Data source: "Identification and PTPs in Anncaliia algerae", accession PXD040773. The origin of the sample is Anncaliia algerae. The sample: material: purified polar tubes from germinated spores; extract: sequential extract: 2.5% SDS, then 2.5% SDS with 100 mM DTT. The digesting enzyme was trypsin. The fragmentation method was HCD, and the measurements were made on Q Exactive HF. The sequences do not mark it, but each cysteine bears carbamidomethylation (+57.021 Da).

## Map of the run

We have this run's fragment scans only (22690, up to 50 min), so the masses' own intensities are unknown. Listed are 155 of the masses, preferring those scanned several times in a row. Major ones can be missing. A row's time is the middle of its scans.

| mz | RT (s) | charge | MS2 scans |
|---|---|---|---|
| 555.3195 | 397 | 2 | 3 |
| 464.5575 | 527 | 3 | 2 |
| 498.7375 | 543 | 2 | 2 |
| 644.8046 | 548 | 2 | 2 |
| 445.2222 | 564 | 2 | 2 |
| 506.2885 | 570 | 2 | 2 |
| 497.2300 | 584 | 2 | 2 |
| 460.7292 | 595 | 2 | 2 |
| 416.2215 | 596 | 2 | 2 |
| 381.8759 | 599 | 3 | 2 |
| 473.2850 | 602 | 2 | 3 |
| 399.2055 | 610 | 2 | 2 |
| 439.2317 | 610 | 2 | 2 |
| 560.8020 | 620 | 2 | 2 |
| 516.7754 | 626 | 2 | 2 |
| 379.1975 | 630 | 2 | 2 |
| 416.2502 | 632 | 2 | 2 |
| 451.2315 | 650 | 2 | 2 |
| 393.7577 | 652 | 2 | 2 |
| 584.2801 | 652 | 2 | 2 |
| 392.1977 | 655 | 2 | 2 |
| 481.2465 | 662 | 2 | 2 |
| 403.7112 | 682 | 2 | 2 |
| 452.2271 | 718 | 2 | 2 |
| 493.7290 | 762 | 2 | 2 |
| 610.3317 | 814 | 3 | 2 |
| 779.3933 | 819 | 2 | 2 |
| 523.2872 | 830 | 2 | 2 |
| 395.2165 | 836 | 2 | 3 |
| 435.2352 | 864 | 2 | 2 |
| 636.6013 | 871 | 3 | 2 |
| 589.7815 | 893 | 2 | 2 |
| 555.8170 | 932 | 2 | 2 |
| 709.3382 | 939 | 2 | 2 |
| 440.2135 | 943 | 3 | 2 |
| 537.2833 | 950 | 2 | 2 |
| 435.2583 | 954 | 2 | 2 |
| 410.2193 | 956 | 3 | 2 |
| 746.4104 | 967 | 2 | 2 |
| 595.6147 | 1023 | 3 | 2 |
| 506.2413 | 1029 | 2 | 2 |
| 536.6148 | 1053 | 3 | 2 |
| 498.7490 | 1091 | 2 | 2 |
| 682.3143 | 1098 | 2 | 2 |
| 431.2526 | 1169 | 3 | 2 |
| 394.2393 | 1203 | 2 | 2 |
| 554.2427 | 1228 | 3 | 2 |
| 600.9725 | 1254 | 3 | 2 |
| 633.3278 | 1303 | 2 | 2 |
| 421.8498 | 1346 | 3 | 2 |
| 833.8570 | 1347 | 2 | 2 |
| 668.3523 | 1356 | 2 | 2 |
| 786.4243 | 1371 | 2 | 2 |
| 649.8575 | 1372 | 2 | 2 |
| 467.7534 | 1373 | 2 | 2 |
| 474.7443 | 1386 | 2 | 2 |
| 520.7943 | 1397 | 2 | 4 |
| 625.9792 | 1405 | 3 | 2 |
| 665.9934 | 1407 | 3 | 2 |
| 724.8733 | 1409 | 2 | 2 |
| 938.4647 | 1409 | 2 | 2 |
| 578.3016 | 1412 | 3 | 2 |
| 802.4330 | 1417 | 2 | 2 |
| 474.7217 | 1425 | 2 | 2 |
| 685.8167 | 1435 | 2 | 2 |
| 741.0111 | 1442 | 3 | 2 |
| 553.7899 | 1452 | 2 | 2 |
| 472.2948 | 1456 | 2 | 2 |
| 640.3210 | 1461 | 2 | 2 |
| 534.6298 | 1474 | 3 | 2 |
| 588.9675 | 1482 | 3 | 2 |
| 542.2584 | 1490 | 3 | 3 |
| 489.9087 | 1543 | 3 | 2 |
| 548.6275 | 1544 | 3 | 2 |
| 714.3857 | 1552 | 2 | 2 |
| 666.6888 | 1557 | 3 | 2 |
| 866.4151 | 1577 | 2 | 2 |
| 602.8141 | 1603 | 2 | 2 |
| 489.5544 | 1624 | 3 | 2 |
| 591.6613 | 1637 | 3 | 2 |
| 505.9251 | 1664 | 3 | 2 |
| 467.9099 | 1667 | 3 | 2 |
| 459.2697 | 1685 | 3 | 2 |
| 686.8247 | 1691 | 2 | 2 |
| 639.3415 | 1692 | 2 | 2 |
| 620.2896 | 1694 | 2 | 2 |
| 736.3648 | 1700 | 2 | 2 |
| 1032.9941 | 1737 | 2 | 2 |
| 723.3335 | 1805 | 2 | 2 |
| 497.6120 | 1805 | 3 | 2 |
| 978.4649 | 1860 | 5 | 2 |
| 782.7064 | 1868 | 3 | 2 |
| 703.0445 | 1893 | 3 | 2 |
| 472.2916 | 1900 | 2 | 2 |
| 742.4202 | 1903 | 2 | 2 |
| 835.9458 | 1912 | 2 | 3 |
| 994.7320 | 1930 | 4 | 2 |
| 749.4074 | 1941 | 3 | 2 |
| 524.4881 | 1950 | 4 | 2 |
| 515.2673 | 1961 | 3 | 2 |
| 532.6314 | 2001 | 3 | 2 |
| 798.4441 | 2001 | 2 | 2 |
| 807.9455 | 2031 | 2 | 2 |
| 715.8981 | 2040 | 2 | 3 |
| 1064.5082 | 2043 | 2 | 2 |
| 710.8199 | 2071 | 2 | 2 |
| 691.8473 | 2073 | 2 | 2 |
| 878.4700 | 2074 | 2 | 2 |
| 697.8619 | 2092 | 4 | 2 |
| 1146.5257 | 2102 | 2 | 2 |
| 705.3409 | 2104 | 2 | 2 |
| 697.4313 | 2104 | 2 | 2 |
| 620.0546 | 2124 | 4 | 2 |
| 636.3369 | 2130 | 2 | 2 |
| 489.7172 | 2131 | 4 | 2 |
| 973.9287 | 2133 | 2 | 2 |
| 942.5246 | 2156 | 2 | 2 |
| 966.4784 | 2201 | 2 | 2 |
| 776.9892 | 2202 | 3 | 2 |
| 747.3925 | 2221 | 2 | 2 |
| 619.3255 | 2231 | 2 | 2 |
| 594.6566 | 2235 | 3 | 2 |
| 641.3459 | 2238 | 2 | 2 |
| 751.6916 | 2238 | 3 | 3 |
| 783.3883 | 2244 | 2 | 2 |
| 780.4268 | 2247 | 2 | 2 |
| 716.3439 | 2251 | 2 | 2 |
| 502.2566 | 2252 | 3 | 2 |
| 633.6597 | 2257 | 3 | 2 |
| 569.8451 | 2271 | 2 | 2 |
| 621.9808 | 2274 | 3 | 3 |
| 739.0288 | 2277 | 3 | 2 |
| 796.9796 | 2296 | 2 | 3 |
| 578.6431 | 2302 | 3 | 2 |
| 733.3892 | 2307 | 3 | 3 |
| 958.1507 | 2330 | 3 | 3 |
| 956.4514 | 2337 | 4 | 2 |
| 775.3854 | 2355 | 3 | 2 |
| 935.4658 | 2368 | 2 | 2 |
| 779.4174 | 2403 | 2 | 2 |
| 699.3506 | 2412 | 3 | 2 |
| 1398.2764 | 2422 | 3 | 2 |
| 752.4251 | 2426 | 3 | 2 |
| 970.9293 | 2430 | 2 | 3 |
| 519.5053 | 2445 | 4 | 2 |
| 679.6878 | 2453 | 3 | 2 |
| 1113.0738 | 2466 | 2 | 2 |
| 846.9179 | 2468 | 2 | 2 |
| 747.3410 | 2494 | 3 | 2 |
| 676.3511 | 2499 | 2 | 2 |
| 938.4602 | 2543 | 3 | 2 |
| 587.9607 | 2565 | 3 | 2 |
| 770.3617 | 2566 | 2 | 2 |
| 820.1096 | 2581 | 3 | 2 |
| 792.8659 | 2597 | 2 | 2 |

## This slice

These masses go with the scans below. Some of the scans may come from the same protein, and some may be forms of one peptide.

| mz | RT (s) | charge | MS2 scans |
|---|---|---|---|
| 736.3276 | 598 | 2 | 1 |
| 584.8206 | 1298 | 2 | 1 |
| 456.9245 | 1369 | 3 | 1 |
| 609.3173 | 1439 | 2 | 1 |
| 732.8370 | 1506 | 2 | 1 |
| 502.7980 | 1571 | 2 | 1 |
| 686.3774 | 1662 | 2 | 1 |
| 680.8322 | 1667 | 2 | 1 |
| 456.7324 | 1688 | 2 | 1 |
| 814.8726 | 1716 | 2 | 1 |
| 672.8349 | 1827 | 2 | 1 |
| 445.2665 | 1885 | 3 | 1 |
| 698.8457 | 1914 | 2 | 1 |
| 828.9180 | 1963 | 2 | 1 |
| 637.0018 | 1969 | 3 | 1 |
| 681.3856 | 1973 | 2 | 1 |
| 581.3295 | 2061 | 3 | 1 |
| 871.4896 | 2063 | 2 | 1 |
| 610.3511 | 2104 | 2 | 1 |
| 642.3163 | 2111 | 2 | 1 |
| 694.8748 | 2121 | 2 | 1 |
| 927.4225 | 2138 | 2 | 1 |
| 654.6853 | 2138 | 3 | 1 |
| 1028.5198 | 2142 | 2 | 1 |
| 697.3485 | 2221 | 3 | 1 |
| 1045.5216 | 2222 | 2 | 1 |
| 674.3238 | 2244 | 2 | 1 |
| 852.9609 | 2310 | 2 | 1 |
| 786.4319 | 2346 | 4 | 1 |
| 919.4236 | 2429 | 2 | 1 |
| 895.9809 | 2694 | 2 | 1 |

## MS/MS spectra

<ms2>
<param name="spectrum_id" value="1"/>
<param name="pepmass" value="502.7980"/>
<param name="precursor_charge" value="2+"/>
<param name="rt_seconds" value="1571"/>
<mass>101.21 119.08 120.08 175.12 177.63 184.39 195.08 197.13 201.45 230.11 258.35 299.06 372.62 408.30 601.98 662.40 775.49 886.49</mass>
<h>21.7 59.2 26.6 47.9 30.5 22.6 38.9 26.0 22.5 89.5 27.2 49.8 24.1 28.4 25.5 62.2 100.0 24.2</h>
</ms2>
Hits:
  TQIINFIR (confidence 90%)
Source protein: Lysine--tRNA ligase (H312_01264, A0A059F2Q1)
Peak labels:
y1 +R	175.12
y5	662.40
y6 +I	775.49
b2 +TQ	230.11
F immonium	120.08

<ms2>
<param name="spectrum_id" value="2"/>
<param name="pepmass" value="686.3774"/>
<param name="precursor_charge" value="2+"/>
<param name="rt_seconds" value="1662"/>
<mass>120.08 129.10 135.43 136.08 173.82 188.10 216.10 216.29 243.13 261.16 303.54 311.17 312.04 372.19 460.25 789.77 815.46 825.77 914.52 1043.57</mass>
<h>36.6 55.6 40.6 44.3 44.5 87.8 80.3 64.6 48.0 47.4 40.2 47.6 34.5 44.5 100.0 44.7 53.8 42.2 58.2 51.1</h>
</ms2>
Hits:
  NTLEVIELAQNK (confidence 99%)
Source protein: Ran GTPase-activating protein 1 (H312_01346, A0A059F1U7)
Peak labels:
y2 +NK	261.16
y4 +AQ	460.25
y7 +IEL	815.46
y8 +V	914.52
y9 +E	1043.57
b2 +NT	216.10
y1-H2O	129.10
y3-NH3	372.19
b3-H2O	311.17
a2	188.10
internal-LE	243.13

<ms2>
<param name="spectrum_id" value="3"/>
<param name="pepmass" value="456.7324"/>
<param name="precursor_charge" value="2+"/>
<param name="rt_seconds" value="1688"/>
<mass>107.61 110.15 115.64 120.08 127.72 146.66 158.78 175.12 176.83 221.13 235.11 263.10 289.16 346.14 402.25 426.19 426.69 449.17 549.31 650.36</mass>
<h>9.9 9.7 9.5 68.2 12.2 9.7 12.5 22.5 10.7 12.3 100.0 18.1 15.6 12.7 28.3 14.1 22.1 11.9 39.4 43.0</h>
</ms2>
Hits:
  DFTFINR (confidence 99%)
Source protein: Trehalose-phosphatase (H312_02554, A0A059EZB2)
Peak labels:
y1 +R	175.12
y2 +N	289.16
y3 +I	402.25
y4 +F	549.31
y5 +T	650.36
b2 +DF	263.10
b3-H2O	346.14
a2	235.11
F immonium	120.08

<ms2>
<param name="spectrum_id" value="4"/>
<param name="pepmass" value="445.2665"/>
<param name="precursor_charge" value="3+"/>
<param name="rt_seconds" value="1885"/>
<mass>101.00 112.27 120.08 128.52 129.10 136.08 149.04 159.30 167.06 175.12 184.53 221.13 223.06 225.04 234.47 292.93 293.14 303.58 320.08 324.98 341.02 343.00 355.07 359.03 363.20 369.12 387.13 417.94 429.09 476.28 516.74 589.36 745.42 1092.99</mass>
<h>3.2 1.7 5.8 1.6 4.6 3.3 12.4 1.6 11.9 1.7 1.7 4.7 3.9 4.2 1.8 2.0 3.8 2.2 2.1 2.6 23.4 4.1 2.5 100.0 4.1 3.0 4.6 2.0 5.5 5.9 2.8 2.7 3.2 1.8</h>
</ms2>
Hits:
  AGKDFLLILTSR (confidence 90%)
Source protein: RCC1-like domain-containing protein (H312_03468, A0A059EVV8)
Peak labels:
y1 +R	175.12
y3 +TS	363.20
y4 +L	476.28
y5 +I	589.36
b7	745.42
b3-H2O++	120.08

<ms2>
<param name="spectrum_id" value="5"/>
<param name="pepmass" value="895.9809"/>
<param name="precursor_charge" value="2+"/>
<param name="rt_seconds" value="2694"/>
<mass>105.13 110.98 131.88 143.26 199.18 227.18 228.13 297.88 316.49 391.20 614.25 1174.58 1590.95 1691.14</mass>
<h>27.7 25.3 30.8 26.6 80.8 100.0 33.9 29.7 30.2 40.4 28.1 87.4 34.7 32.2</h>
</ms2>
Hits:
  LLLNYPSFFTFGMIK (confidence 60%)
Source protein: Saccharopine dehydrogenase NADP binding domain-containing protein (H312_01954, A0A059F033), if the peptide is right
Peak labels:
y10	1174.58
b2 +LL	227.18
a2	199.18
internal-LN	228.13
internal-LNY	391.20

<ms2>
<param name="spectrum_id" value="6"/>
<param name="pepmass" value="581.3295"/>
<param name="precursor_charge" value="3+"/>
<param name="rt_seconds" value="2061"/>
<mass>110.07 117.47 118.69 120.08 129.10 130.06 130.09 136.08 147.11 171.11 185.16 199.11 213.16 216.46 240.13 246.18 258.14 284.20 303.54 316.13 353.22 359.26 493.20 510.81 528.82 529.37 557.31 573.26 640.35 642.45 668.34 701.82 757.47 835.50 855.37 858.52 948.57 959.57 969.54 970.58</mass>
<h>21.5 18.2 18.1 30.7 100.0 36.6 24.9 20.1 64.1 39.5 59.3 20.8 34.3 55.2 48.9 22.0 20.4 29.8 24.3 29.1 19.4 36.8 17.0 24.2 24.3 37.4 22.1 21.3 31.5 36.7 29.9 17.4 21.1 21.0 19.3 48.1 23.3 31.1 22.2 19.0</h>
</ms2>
Hits:
  EKEWIPTTDLGILVK (confidence 99%)
Source protein: Small ribosomal subunit protein uS5 (H312_00850, A0A059F3J8)
Peak labels:
y1 +K	147.11
y2 +V	246.18
y3 +L	359.26
y5 +GI	529.37
y6 +L	642.45
y7 +D	757.47
y8 +T	858.52
y9 +T	959.57
y10++ +P	528.82
b2 +EK	258.14
b4 +EW	573.26
y1-H2O	129.10
y1-NH3	130.09
b2-H2O	240.13
b5-H2O	668.34
internal-LGI	284.20
internal-KEWI	557.31

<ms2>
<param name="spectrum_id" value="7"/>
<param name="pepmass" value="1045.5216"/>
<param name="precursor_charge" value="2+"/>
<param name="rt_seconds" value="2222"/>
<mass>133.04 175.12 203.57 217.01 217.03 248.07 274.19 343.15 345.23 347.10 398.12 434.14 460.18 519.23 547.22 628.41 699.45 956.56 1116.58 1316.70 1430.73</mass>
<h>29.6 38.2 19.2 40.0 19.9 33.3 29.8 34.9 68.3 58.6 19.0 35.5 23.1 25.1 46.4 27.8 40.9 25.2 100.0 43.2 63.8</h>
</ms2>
Hits:
  ISCADINSICQEAGLLAVR (confidence 99%)
Source protein: 26S proteasome regulatory subunit 6B homolog (H312_00368, A0A059F544)
Peak labels:
y1 +R	175.12
y2 +V	274.19
y3 +A	345.23
y6 +GLL	628.41
y7 +A	699.45
y9 +QE	956.56
y10 +C	1116.58
y12 +SI	1316.70
y13 +N	1430.73
b5	547.22
b3-H2O	343.15
internal-SC	248.07
internal-CAD	347.10
internal-SCAD	434.14
internal-CADI	460.18
C(cam) immonium	133.04

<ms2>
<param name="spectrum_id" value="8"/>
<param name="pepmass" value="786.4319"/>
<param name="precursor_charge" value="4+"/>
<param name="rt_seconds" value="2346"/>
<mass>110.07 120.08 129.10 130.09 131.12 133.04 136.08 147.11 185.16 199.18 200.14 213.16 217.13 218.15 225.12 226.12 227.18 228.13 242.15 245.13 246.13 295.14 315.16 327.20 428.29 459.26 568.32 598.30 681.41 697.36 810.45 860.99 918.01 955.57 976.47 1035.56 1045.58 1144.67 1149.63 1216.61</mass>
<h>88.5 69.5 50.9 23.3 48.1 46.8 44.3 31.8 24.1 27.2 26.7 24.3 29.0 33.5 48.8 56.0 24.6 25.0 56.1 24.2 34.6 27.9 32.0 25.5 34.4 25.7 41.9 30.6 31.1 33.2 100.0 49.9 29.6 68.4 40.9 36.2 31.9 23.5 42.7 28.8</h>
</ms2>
Hits:
  LIGHFIEPQCINPTFLIGHPLVMSPLAK (confidence 90%)
Source protein: Lysine--tRNA ligase (H312_01264, A0A059F2Q1)
Peak labels:
y1 +K	147.11
y2 +A	218.15
y4 +PL	428.29
y9	955.57
y11 +GH	1149.63
y16++	860.99
y17++ +N	918.01
b2 +LI	227.18
b5 +GHF	568.32
b6 +I	681.41
b7 +E	810.45
b9 +PQ	1035.56
b10++ +C	598.30
y1-H2O	129.10
y1-NH3	130.09
y2-H2O	200.14
y6-NH3++	315.16
y19-H2O++	1045.58
a2	199.18
internal-LV-CO	185.16
internal-LV	213.16
internal-PQ	226.12
internal-IN	228.13
internal-PTFL	459.26
H immonium	110.07
F immonium	120.08
C(cam) immonium	133.04

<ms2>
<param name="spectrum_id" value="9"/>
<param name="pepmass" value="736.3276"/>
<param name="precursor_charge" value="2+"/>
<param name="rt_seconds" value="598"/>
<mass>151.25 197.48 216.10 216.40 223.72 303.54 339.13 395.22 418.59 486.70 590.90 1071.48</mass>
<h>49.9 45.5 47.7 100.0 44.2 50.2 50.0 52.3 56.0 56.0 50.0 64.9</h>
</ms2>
Hits:
  TNGQTCTTENFAK (confidence 60%)
Source protein: Small ribosomal subunit protein uS5 (H312_00850, A0A059F3J8), if the peptide is right
Peak labels:
y9	1071.48
b2 +TN	216.10

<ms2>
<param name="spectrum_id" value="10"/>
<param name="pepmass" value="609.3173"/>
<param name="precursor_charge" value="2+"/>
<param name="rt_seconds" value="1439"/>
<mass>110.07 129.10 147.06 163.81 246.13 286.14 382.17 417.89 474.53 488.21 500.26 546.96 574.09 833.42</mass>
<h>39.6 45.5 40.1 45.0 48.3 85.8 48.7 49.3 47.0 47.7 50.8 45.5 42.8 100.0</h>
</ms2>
Hits:
  GDIVGYIGNPGR (confidence 90%)
Source protein: Lysine--tRNA ligase (H312_01264, A0A059F2Q1)
Peak labels:
y5	500.26
y8 +GYI	833.42
b3 +GDI	286.14

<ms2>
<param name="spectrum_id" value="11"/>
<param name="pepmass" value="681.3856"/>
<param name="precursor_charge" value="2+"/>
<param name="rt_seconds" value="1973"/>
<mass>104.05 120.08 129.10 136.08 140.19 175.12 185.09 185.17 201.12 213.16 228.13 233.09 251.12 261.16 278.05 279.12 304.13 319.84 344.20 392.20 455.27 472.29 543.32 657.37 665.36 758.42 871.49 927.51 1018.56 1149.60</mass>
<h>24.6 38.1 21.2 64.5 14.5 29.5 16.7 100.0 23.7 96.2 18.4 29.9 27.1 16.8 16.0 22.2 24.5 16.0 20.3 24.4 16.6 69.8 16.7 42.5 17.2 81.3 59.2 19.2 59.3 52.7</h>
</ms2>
Hits:
  LVMFLTNAPSIR (confidence 99%)
Source protein: Lysine--tRNA ligase (H312_01264, A0A059F2Q1)
Peak labels:
y1 +R	175.12
y4 +PSI	472.29
y5 +A	543.32
y6 +N	657.37
y7 +T	758.42
y8 +L	871.49
y9 +F	1018.56
y10 +M	1149.60
b2 +LV	213.16
b3 +M	344.20
y4-NH3	455.27
a2	185.17
internal-PS	185.09
internal-SI	201.12
internal-MF-CO	251.12
internal-FL	261.16
internal-MF	279.12
internal-MFL	392.20
M immonium	104.05
F immonium	120.08

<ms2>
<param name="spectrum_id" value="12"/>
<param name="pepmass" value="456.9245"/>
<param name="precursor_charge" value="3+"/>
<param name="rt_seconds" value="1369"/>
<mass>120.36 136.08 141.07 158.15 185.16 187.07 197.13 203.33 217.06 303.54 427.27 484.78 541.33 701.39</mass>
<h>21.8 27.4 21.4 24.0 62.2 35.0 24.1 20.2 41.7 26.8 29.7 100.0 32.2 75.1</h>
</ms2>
Hits:
  ADTIDAALLRPGR (confidence 90%)
Source protein: 26S proteasome regulatory subunit 6B homolog (H312_00368, A0A059F544)
Peak labels:
y8++	427.27
y9++ +D	484.78
y10++ +I	541.33
b2 +AD	187.07

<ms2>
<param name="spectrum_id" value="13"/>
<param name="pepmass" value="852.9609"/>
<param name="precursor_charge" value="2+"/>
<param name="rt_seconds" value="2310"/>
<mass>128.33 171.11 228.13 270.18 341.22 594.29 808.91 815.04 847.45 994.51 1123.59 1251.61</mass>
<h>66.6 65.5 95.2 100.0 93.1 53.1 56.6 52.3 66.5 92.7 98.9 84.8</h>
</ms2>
Hits:
  LGVALEQFTSLEELR (confidence 90%)
Source protein: Ran GTPase-activating protein 1 (H312_01346, A0A059F1U7)
Peak labels:
y7	847.45
y8 +F	994.51
y10 +EQ	1251.61
b2 +LG	171.11
b3 +V	270.18
b4 +A	341.22
internal-GVA	228.13

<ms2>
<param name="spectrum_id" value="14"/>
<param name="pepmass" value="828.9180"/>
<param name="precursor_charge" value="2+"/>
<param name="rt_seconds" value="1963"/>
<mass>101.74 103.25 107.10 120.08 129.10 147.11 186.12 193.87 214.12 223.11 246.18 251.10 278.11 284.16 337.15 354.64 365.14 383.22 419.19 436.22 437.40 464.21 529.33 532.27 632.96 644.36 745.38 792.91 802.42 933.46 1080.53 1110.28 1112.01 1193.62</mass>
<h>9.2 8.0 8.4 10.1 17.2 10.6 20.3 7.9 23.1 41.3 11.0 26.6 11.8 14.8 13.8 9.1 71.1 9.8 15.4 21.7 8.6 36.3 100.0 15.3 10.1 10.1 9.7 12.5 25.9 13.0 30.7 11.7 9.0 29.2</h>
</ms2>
Hits:
  SYNVIFMGTDPSVVK (confidence 99%)
Source protein: Saccharopine dehydrogenase NADP binding domain-containing protein (H312_01954, A0A059F033)
Peak labels:
y1 +K	147.11
y2 +V	246.18
y5 +PSV	529.33
y6 +D	644.36
y8 +GT	802.42
y9 +M	933.46
y10 +F	1080.53
y11 +I	1193.62
b2 +SY	251.10
b3 +N	365.14
b4 +V	464.21
y1-H2O	129.10
a2	223.11
a3	337.15
a4	436.22
internal-NV-CO	186.12
internal-NV	214.12
internal-YN	278.11
internal-PSV	284.16
internal-PSVV	383.22
F immonium	120.08

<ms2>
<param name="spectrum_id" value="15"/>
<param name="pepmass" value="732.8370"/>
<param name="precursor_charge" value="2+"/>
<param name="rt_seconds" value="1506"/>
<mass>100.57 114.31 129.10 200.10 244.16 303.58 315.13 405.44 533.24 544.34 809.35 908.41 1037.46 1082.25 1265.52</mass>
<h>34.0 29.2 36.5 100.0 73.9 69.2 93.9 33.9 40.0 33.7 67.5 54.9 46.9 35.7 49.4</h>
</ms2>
Hits:
  AQDLEVFECEPK (confidence 99%)
Source protein: Saccharopine dehydrogenase NADP binding domain-containing protein (H312_01954, A0A059F033)
Peak labels:
y2 +PK	244.16
y4 +CE	533.24
y6 +FE	809.35
y7 +V	908.41
y8 +E	1037.46
b2 +AQ	200.10
b3 +D	315.13
y1-H2O	129.10

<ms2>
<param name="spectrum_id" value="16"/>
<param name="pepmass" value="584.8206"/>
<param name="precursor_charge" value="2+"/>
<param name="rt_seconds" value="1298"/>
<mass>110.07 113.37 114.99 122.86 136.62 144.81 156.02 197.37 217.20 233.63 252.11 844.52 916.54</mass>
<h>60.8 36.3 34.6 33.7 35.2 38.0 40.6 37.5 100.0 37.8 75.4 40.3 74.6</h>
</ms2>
Hits:
  HNPISSMLLR via the M+1 peak (confidence 45%)
Source protein: Trehalose-phosphatase (H312_02554, A0A059EZB2), if the peptide is right
Peak labels:
y8	916.54
b2 +HN	252.11
H immonium	110.07

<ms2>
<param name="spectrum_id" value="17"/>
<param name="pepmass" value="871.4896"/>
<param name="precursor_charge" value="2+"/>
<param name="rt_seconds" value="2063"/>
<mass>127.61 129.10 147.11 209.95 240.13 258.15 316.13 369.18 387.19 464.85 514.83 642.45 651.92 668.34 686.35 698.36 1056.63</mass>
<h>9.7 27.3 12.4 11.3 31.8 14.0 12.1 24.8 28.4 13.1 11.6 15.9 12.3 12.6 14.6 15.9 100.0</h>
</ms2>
Same neutral mass as scan 6, at another charge and at about the same time. Recurring here: scan 6's b2, y1 and y6.
Hits:
  EKEWIPTTDLGILVK (confidence 90%)
Source protein: Small ribosomal subunit protein uS5 (H312_00850, A0A059F3J8)
Peak labels:
y1 +K	147.11
y6	642.45
y10	1056.63
b2 +EK	258.15
b3 +E	387.19
b5 +WI	686.35
y1-H2O	129.10
b2-H2O	240.13
b3-H2O	369.18
b5-H2O	668.34
internal-EW	316.13

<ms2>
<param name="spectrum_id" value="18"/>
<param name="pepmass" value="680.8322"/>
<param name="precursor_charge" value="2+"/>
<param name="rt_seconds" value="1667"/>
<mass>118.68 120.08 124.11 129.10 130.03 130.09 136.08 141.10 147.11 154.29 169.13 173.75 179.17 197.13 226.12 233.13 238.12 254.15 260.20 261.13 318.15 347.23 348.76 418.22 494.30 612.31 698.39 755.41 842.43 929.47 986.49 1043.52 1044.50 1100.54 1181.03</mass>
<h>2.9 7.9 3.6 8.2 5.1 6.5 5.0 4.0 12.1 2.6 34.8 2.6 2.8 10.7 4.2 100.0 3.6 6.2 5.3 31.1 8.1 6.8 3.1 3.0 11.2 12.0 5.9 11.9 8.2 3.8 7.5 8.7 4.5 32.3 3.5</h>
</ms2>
Hits:
  M[+15.9949]LGGGSSGGFFSLK (confidence 99%)
Source protein: Uncharacterized protein (H312_02039, A0A059EWU5)
Peak labels:
y1 +K	147.11
y2 +L	260.20
y3 +S	347.23
y4 +F	494.30
y6 +GF	698.39
y7 +G	755.41
y8 +S	842.43
y9 +S	929.47
y10 +G	986.49
y11 +G	1043.52
y12 +G	1100.54
b2 +M[+15.9949]L	261.13
b3 +G	318.15
y1-H2O	129.10
y1-NH3	130.09
b2-CH4SO	197.13
b3-CH4SO	254.15
a2	233.13
F immonium	120.08

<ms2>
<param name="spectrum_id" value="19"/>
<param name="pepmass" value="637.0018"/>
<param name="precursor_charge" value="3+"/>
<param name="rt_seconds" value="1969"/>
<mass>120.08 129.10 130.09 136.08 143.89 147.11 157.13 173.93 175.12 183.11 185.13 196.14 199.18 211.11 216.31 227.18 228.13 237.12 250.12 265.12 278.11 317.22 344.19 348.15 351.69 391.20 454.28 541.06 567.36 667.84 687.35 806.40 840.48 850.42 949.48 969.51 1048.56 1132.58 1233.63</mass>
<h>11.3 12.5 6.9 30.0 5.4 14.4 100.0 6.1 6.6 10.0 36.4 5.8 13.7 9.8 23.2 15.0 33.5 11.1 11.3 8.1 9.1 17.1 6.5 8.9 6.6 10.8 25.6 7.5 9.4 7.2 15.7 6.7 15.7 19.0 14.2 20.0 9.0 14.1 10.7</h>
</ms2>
Hits:
  AILNYTTYECLIHGLK (confidence 99%)
Source protein: Saccharopine dehydrogenase NADP binding domain-containing protein (H312_01954, A0A059F033)
Peak labels:
y1 +K	147.11
y3 +GL	317.22
y4 +H	454.28
y5 +I	567.36
y7 +CL	840.48
y8 +E	969.51
y9 +Y	1132.58
y10 +T	1233.63
y11++ +T	667.84
y13++ +NY	806.40
b2 +AI	185.13
y1-H2O	129.10
y1-NH3	130.09
a2	157.13
internal-IL-CO	199.18
internal-IL	227.18
internal-LN	228.13
internal-YT-CO	237.12
internal-NY-CO	250.12
internal-YT	265.12
internal-NY	278.11
internal-LNY	391.20
Y immonium	136.08

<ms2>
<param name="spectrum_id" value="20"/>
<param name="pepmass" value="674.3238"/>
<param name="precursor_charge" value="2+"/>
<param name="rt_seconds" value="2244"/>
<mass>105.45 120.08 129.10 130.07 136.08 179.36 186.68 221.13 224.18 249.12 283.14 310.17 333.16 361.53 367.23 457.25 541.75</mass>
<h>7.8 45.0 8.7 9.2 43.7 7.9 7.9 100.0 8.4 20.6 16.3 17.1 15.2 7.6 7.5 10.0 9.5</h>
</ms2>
Hits:
  TFYFNAFFYK (confidence 90%)
Source protein: PH domain-containing protein (H312_01976, A0A059F0X0)
Peak labels:
y2 +YK	310.17
y3 +F	457.25
b2 +TF	249.12
y1-H2O	129.10
y8-NH3++	541.75
a2	221.13
internal-FNA	333.16
F immonium	120.08
Y immonium	136.08

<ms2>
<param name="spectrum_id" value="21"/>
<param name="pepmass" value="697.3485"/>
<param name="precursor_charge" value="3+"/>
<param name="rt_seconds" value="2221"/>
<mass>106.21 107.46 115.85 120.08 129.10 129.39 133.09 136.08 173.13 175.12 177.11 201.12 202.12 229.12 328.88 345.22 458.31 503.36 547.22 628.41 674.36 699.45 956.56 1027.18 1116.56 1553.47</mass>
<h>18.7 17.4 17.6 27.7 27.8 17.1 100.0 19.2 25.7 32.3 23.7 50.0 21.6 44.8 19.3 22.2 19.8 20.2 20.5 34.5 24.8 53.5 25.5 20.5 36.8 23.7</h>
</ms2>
The same neutral mass as scan 7, in a different charge state and at about the same time. Recurring here: scan 7's b5, y1, y3, y6, y7, y9 and y10.
Hits:
  ISCADINSICQEAGLLAVR (confidence 99%)
Source protein: 26S proteasome regulatory subunit 6B homolog (H312_00368, A0A059F544)
Peak labels:
y1 +R	175.12
y3 +AV	345.22
y4 +L	458.31
y6 +GL	628.41
y7 +A	699.45
y9 +QE	956.56
y10 +C	1116.56
b2 +IS	201.12
b5 +CAD	547.22
a2	173.13
internal-DI	229.12

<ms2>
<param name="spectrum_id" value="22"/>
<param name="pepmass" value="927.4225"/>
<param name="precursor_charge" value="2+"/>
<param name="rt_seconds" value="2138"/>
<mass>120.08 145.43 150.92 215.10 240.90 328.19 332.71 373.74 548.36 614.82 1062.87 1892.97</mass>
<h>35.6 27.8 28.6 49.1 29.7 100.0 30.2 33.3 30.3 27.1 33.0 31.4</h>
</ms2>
Hits:
  DVIFFPAM[+15.9949]KPDDQNSN (confidence 60%)
Source protein: Lysine--tRNA ligase (H312_01264, A0A059F2Q1), if the peptide is right
Peak labels:
b2 +DV	215.10
b3 +I	328.19
F immonium	120.08

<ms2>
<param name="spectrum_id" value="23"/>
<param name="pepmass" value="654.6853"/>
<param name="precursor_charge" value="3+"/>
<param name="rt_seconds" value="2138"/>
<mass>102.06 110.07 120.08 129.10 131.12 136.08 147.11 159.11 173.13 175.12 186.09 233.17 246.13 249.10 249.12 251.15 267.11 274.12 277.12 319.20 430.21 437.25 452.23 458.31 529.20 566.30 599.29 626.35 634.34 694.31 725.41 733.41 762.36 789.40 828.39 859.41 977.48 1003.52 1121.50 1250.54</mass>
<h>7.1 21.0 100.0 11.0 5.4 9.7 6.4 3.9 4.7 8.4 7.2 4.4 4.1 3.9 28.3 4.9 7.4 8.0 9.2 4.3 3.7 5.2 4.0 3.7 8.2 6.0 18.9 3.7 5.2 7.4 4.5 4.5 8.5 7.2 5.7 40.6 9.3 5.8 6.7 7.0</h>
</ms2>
Hits:
  EKAPSIVFIDEVDSIATK (confidence 90%)
Source protein: 26S proteasome regulatory subunit 6B homolog (H312_00368, A0A059F544)
Peak labels:
y1 +K	147.11
y3 +AT	319.20
y6 +DSI	634.34
y7 +V	733.41
y9 +DE	977.48
b6	626.35
b7 +V	725.41
y1-H2O	129.10
a1	102.06
F immonium	120.08
Another precursor seems to contribute: FESVIHEFDPYFNYR, 3+, precursor 654.97. Ions: y1 175.12, b2 277.12, y3 452.23, y4 599.29, y5 762.36, y6 859.41, y8 1121.50

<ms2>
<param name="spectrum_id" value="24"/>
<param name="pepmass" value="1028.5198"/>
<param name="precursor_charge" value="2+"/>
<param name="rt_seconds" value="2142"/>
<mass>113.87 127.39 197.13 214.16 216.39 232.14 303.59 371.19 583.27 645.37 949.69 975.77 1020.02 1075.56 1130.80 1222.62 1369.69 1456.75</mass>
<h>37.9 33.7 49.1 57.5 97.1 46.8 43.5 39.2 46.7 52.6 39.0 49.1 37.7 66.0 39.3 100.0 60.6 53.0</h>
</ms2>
Hits:
  QIEQTSFFTSEIVQSVGR (confidence 90%)
Source protein: Lysine--tRNA ligase (H312_01264, A0A059F2Q1)
Peak labels:
y2 +GR	232.14
y6	645.37
y10	1075.56
y11 +F	1222.62
y12 +F	1369.69
y13 +S	1456.75
b3 +QIE	371.19
b5-NH3	583.27
a2	214.16
precursor-NH3++	1020.02

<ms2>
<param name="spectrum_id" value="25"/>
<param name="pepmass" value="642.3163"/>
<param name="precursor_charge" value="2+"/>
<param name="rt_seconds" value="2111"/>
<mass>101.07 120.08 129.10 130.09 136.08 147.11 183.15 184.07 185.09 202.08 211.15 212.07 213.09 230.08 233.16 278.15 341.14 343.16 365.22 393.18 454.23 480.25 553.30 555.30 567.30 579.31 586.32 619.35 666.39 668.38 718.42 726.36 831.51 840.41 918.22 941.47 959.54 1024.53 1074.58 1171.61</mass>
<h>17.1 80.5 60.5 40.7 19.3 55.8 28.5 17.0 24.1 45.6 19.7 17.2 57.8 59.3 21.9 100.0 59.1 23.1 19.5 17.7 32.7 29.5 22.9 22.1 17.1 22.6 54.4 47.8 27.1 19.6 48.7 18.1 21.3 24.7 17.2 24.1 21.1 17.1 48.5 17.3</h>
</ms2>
Hits:
  NDLTNFVDFAK (confidence 99%)
Source protein: Trehalose-phosphatase (H312_02554, A0A059EZB2)
Peak labels:
y1 +K	147.11
y3 +FA	365.22
y4 +D	480.25
y5 +V	579.31
y7 +NF	840.41
y8 +T	941.47
b2 +ND	230.08
b3 +L	343.16
y1-H2O	129.10
y1-NH3	130.09
b2-H2O	212.07
a2	202.08
F immonium	120.08
Another precursor seems to contribute: IPDQLVILDMK, 2+, precursor 642.86. Ions: b2 211.15, y2 278.15, y3 393.18, b4 454.23, y5 619.35, y6 718.42, y7 831.51, y9 1074.58

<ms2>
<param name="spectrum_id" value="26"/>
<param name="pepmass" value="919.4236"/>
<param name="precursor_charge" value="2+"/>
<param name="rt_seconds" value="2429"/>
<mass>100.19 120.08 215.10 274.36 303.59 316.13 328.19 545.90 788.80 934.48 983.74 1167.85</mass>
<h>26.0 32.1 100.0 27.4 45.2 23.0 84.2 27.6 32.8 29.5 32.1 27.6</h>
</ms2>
Hits:
  DVIFFPAMKPDDQNSN (confidence 60%)
Source protein: Lysine--tRNA ligase (H312_01264, A0A059F2Q1), if the peptide is right
Peak labels:
b2 +DV	215.10
b3 +I	328.19
F immonium	120.08

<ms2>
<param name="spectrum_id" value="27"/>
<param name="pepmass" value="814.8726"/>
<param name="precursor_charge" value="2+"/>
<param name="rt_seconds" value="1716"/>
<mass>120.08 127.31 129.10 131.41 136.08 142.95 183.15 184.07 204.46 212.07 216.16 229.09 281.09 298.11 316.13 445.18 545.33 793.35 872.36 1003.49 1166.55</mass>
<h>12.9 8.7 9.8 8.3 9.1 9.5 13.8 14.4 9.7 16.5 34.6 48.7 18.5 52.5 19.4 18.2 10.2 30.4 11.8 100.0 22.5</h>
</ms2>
Hits:
  NNSFYPISIEECR (confidence 90%)
Source protein: Trehalose-phosphatase (H312_02554, A0A059EZB2)
Peak labels:
y6	793.35
y8 +PI	1003.49
y9 +Y	1166.55
b2 +NN	229.09
b3 +S	316.13
b2-NH3	212.07
b3-H2O	298.11
b4-H2O	445.18
F immonium	120.08
Y immonium	136.08

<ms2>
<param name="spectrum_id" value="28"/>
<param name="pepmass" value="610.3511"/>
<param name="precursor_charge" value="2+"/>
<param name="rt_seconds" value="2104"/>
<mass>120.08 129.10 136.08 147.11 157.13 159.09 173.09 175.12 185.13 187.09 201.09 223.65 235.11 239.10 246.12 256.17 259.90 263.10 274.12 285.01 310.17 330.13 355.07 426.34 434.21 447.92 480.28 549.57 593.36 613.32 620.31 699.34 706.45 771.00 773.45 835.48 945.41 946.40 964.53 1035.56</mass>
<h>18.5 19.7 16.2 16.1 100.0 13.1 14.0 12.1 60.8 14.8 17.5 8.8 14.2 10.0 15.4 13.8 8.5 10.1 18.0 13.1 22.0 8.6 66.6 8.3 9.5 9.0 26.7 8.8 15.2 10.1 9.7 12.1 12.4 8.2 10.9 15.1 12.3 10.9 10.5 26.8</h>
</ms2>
Hits:
  ALAEEILGIYK (confidence 99%)
Source protein: Trehalose-phosphatase (H312_02554, A0A059EZB2)
Peak labels:
y1 +K	147.11
y2 +Y	310.17
y4 +GI	480.28
y5 +L	593.36
y6 +I	706.45
y7 +E	835.48
y8 +E	964.53
y9 +A	1035.56
b2 +AL	185.13
b3 +A	256.17
y1-H2O	129.10
a2	157.13
internal-AE-CO	173.09
internal-AE	201.09
internal-AEE	330.13
Y immonium	136.08

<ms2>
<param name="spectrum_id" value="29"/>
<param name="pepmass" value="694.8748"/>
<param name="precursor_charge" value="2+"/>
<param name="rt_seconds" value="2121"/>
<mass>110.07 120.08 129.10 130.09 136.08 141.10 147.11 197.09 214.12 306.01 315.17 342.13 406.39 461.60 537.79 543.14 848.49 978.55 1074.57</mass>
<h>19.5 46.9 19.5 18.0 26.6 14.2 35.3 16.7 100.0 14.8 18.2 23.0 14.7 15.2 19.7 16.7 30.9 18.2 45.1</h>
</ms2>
Hits:
  VNTPEDLINFVK (confidence 90%)
Source protein: Trehalose-phosphatase (H312_02554, A0A059EZB2)
Peak labels:
y1 +K	147.11
y7	848.49
y9 +PE	1074.57
y9++	537.79
b2 +VN	214.12
b3 +T	315.17
y1-H2O	129.10
y1-NH3	130.09
b2-NH3	197.09
internal-PED	342.13
F immonium	120.08

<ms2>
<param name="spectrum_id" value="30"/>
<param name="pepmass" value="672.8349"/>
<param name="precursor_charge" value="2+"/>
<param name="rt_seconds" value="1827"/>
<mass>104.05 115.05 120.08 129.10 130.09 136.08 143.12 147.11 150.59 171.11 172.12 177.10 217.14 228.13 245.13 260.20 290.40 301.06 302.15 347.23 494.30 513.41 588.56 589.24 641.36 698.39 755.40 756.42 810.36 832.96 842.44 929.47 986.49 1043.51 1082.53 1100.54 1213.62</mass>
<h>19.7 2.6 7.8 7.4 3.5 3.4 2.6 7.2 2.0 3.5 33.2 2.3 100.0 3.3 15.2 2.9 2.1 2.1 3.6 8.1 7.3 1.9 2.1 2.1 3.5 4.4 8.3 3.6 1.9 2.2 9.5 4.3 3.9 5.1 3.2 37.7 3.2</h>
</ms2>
Compared with scan 18, the neutral mass is about 15.99 Da lighter. Recurring here: scan 18's y4, y6, y7, y8, y9, y10, y11 and y12. Moved by the same mass: scan 18's b2 to 245.13, b3 to 302.15.
Hits:
  MLGGGSSGGFFSLK (confidence 99%)
Source protein: Uncharacterized protein (H312_02039, A0A059EWU5)
Peak labels:
y1 +K	147.11
y2 +L	260.20
y3 +S	347.23
y4 +F	494.30
y5 +F	641.36
y6 +G	698.39
y7 +G	755.40
y8 +S	842.44
y9 +S	929.47
y10 +G	986.49
y11 +G	1043.51
y12 +G	1100.54
y13 +L	1213.62
b2 +ML	245.13
b3 +G	302.15
y1-H2O	129.10
y1-NH3	130.09
y12-H2O	1082.53
a2	217.14
internal-GG	115.05
internal-LG-CO	143.12
internal-LG	171.11
internal-LGG	228.13
M immonium	104.05
F immonium	120.08

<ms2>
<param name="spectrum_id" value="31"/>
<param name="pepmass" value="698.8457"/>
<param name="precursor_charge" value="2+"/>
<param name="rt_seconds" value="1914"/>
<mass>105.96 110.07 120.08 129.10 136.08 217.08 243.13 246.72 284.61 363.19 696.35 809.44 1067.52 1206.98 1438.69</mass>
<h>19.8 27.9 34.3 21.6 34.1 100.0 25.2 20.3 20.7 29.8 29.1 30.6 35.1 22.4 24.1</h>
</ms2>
Hits:
  SELEELSFVTDK (confidence 90%)
Source protein: RCC1-like domain-containing protein (H312_03468, A0A059EVV8)
Peak labels:
y3 +TDK	363.19
y6 +SFV	696.35
y7 +L	809.44
y9 +EE	1067.52
b2 +SE	217.08
y1-H2O	129.10
internal-EL	243.13
F immonium	120.08

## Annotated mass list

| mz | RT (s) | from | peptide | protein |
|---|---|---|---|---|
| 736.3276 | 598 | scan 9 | TNGQTCTTENFAK (uncertain) | Small ribosomal subunit protein uS5 (A0A059F3J8), if the peptide is right |
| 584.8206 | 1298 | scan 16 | HNPISSMLLR via the M+1 peak (only a guess) | Trehalose-phosphatase (A0A059EZB2), if the peptide is right |
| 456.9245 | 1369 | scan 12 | ADTIDAALLRPGR | 26S proteasome regulatory subunit 6B homolog (A0A059F544) |
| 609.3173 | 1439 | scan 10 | GDIVGYIGNPGR | Lysine--tRNA ligase (A0A059F2Q1) |
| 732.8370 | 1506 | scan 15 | AQDLEVFECEPK | Saccharopine dehydrogenase NADP binding domain-containing protein (A0A059F033) |
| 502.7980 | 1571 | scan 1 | TQIINFIR | Lysine--tRNA ligase (A0A059F2Q1) |
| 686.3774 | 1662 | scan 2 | NTLEVIELAQNK | Ran GTPase-activating protein 1 (A0A059F1U7) |
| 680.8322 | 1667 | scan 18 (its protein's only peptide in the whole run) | M[+15.9949]LGGGSSGGFFSLK | Uncharacterized protein (A0A059EWU5) (rests on one peptide) |
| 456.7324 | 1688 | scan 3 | DFTFINR | Trehalose-phosphatase (A0A059EZB2) |
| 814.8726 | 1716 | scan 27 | NNSFYPISIEECR | Trehalose-phosphatase (A0A059EZB2) |
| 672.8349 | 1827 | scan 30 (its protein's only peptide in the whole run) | MLGGGSSGGFFSLK | Uncharacterized protein (A0A059EWU5) (rests on one peptide) |
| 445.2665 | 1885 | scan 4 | AGKDFLLILTSR | RCC1-like domain-containing protein (A0A059EVV8) |
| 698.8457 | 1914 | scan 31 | SELEELSFVTDK | RCC1-like domain-containing protein (A0A059EVV8) |
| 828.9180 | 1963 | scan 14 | SYNVIFMGTDPSVVK | Saccharopine dehydrogenase NADP binding domain-containing protein (A0A059F033) |
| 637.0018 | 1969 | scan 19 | AILNYTTYECLIHGLK | Saccharopine dehydrogenase NADP binding domain-containing protein (A0A059F033) |
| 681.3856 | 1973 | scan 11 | LVMFLTNAPSIR | Lysine--tRNA ligase (A0A059F2Q1) |
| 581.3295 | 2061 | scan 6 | EKEWIPTTDLGILVK | Small ribosomal subunit protein uS5 (A0A059F3J8) |
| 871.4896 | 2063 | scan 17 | EKEWIPTTDLGILVK | Small ribosomal subunit protein uS5 (A0A059F3J8) |
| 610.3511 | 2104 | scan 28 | ALAEEILGIYK | Trehalose-phosphatase (A0A059EZB2) |
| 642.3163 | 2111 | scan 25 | NDLTNFVDFAK | Trehalose-phosphatase (A0A059EZB2) |
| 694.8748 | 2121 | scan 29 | VNTPEDLINFVK | Trehalose-phosphatase (A0A059EZB2) |
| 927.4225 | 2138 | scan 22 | DVIFFPAM[+15.9949]KPDDQNSN (uncertain) | Lysine--tRNA ligase (A0A059F2Q1), if the peptide is right |
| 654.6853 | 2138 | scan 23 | EKAPSIVFIDEVDSIATK | 26S proteasome regulatory subunit 6B homolog (A0A059F544) |
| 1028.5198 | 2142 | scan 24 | QIEQTSFFTSEIVQSVGR | Lysine--tRNA ligase (A0A059F2Q1) |
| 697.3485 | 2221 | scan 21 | ISCADINSICQEAGLLAVR | 26S proteasome regulatory subunit 6B homolog (A0A059F544) |
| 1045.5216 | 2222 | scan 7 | ISCADINSICQEAGLLAVR | 26S proteasome regulatory subunit 6B homolog (A0A059F544) |
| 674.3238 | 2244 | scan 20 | TFYFNAFFYK | PH domain-containing protein (A0A059F0X0) |
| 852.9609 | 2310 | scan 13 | LGVALEQFTSLEELR | Ran GTPase-activating protein 1 (A0A059F1U7) |
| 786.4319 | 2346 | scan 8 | LIGHFIEPQCINPTFLIGHPLVMSPLAK | Lysine--tRNA ligase (A0A059F2Q1) |
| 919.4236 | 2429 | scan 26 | DVIFFPAMKPDDQNSN (uncertain) | Lysine--tRNA ligase (A0A059F2Q1), if the peptide is right |
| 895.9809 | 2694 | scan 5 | LLLNYPSFFTFGMIK (uncertain) | Saccharopine dehydrogenase NADP binding domain-containing protein (A0A059F033), if the peptide is right |

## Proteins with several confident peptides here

- Scans 1, 8, 10, 11 and 24: 5 peptides of Lysine--tRNA ligase (H312_01264, A0A059F2Q1). These scans cover residues 53-70, 115-126, 184-191, 379-406 and 486-497 of its 513 residues. Scans 22 and 26 may belong here too.
- Scans 2 and 13: 2 peptides of Ran GTPase-activating protein 1 (H312_01346, A0A059F1U7). These scans cover residues 150-161 and 169-183 of its 356 residues.
- Scans 3, 25, 27, 28 and 29: 5 peptides of Trehalose-phosphatase (H312_02554, A0A059EZB2). These scans cover residues 107-119, 154-164, 231-241, 396-402 and 709-720 of its 724 residues. Scan 16 may belong here too.
- Scans 4 and 31: 2 peptides of RCC1-like domain-containing protein (H312_03468, A0A059EVV8). These scans cover residues 164-175 and 288-299 of its 362 residues.
- Scans 7, 12, 21 and 23: 3 peptides of 26S proteasome regulatory subunit 6B homolog (H312_00368, A0A059F544). These scans cover residues 219-236, 277-289 and 333-351 of its 381 residues.
- Scans 14, 15 and 19: 3 peptides of Saccharopine dehydrogenase NADP binding domain-containing protein (H312_01954, A0A059F033). These scans cover residues 50-61, 163-178 and 208-222 of its 374 residues. Scan 5 may belong here too.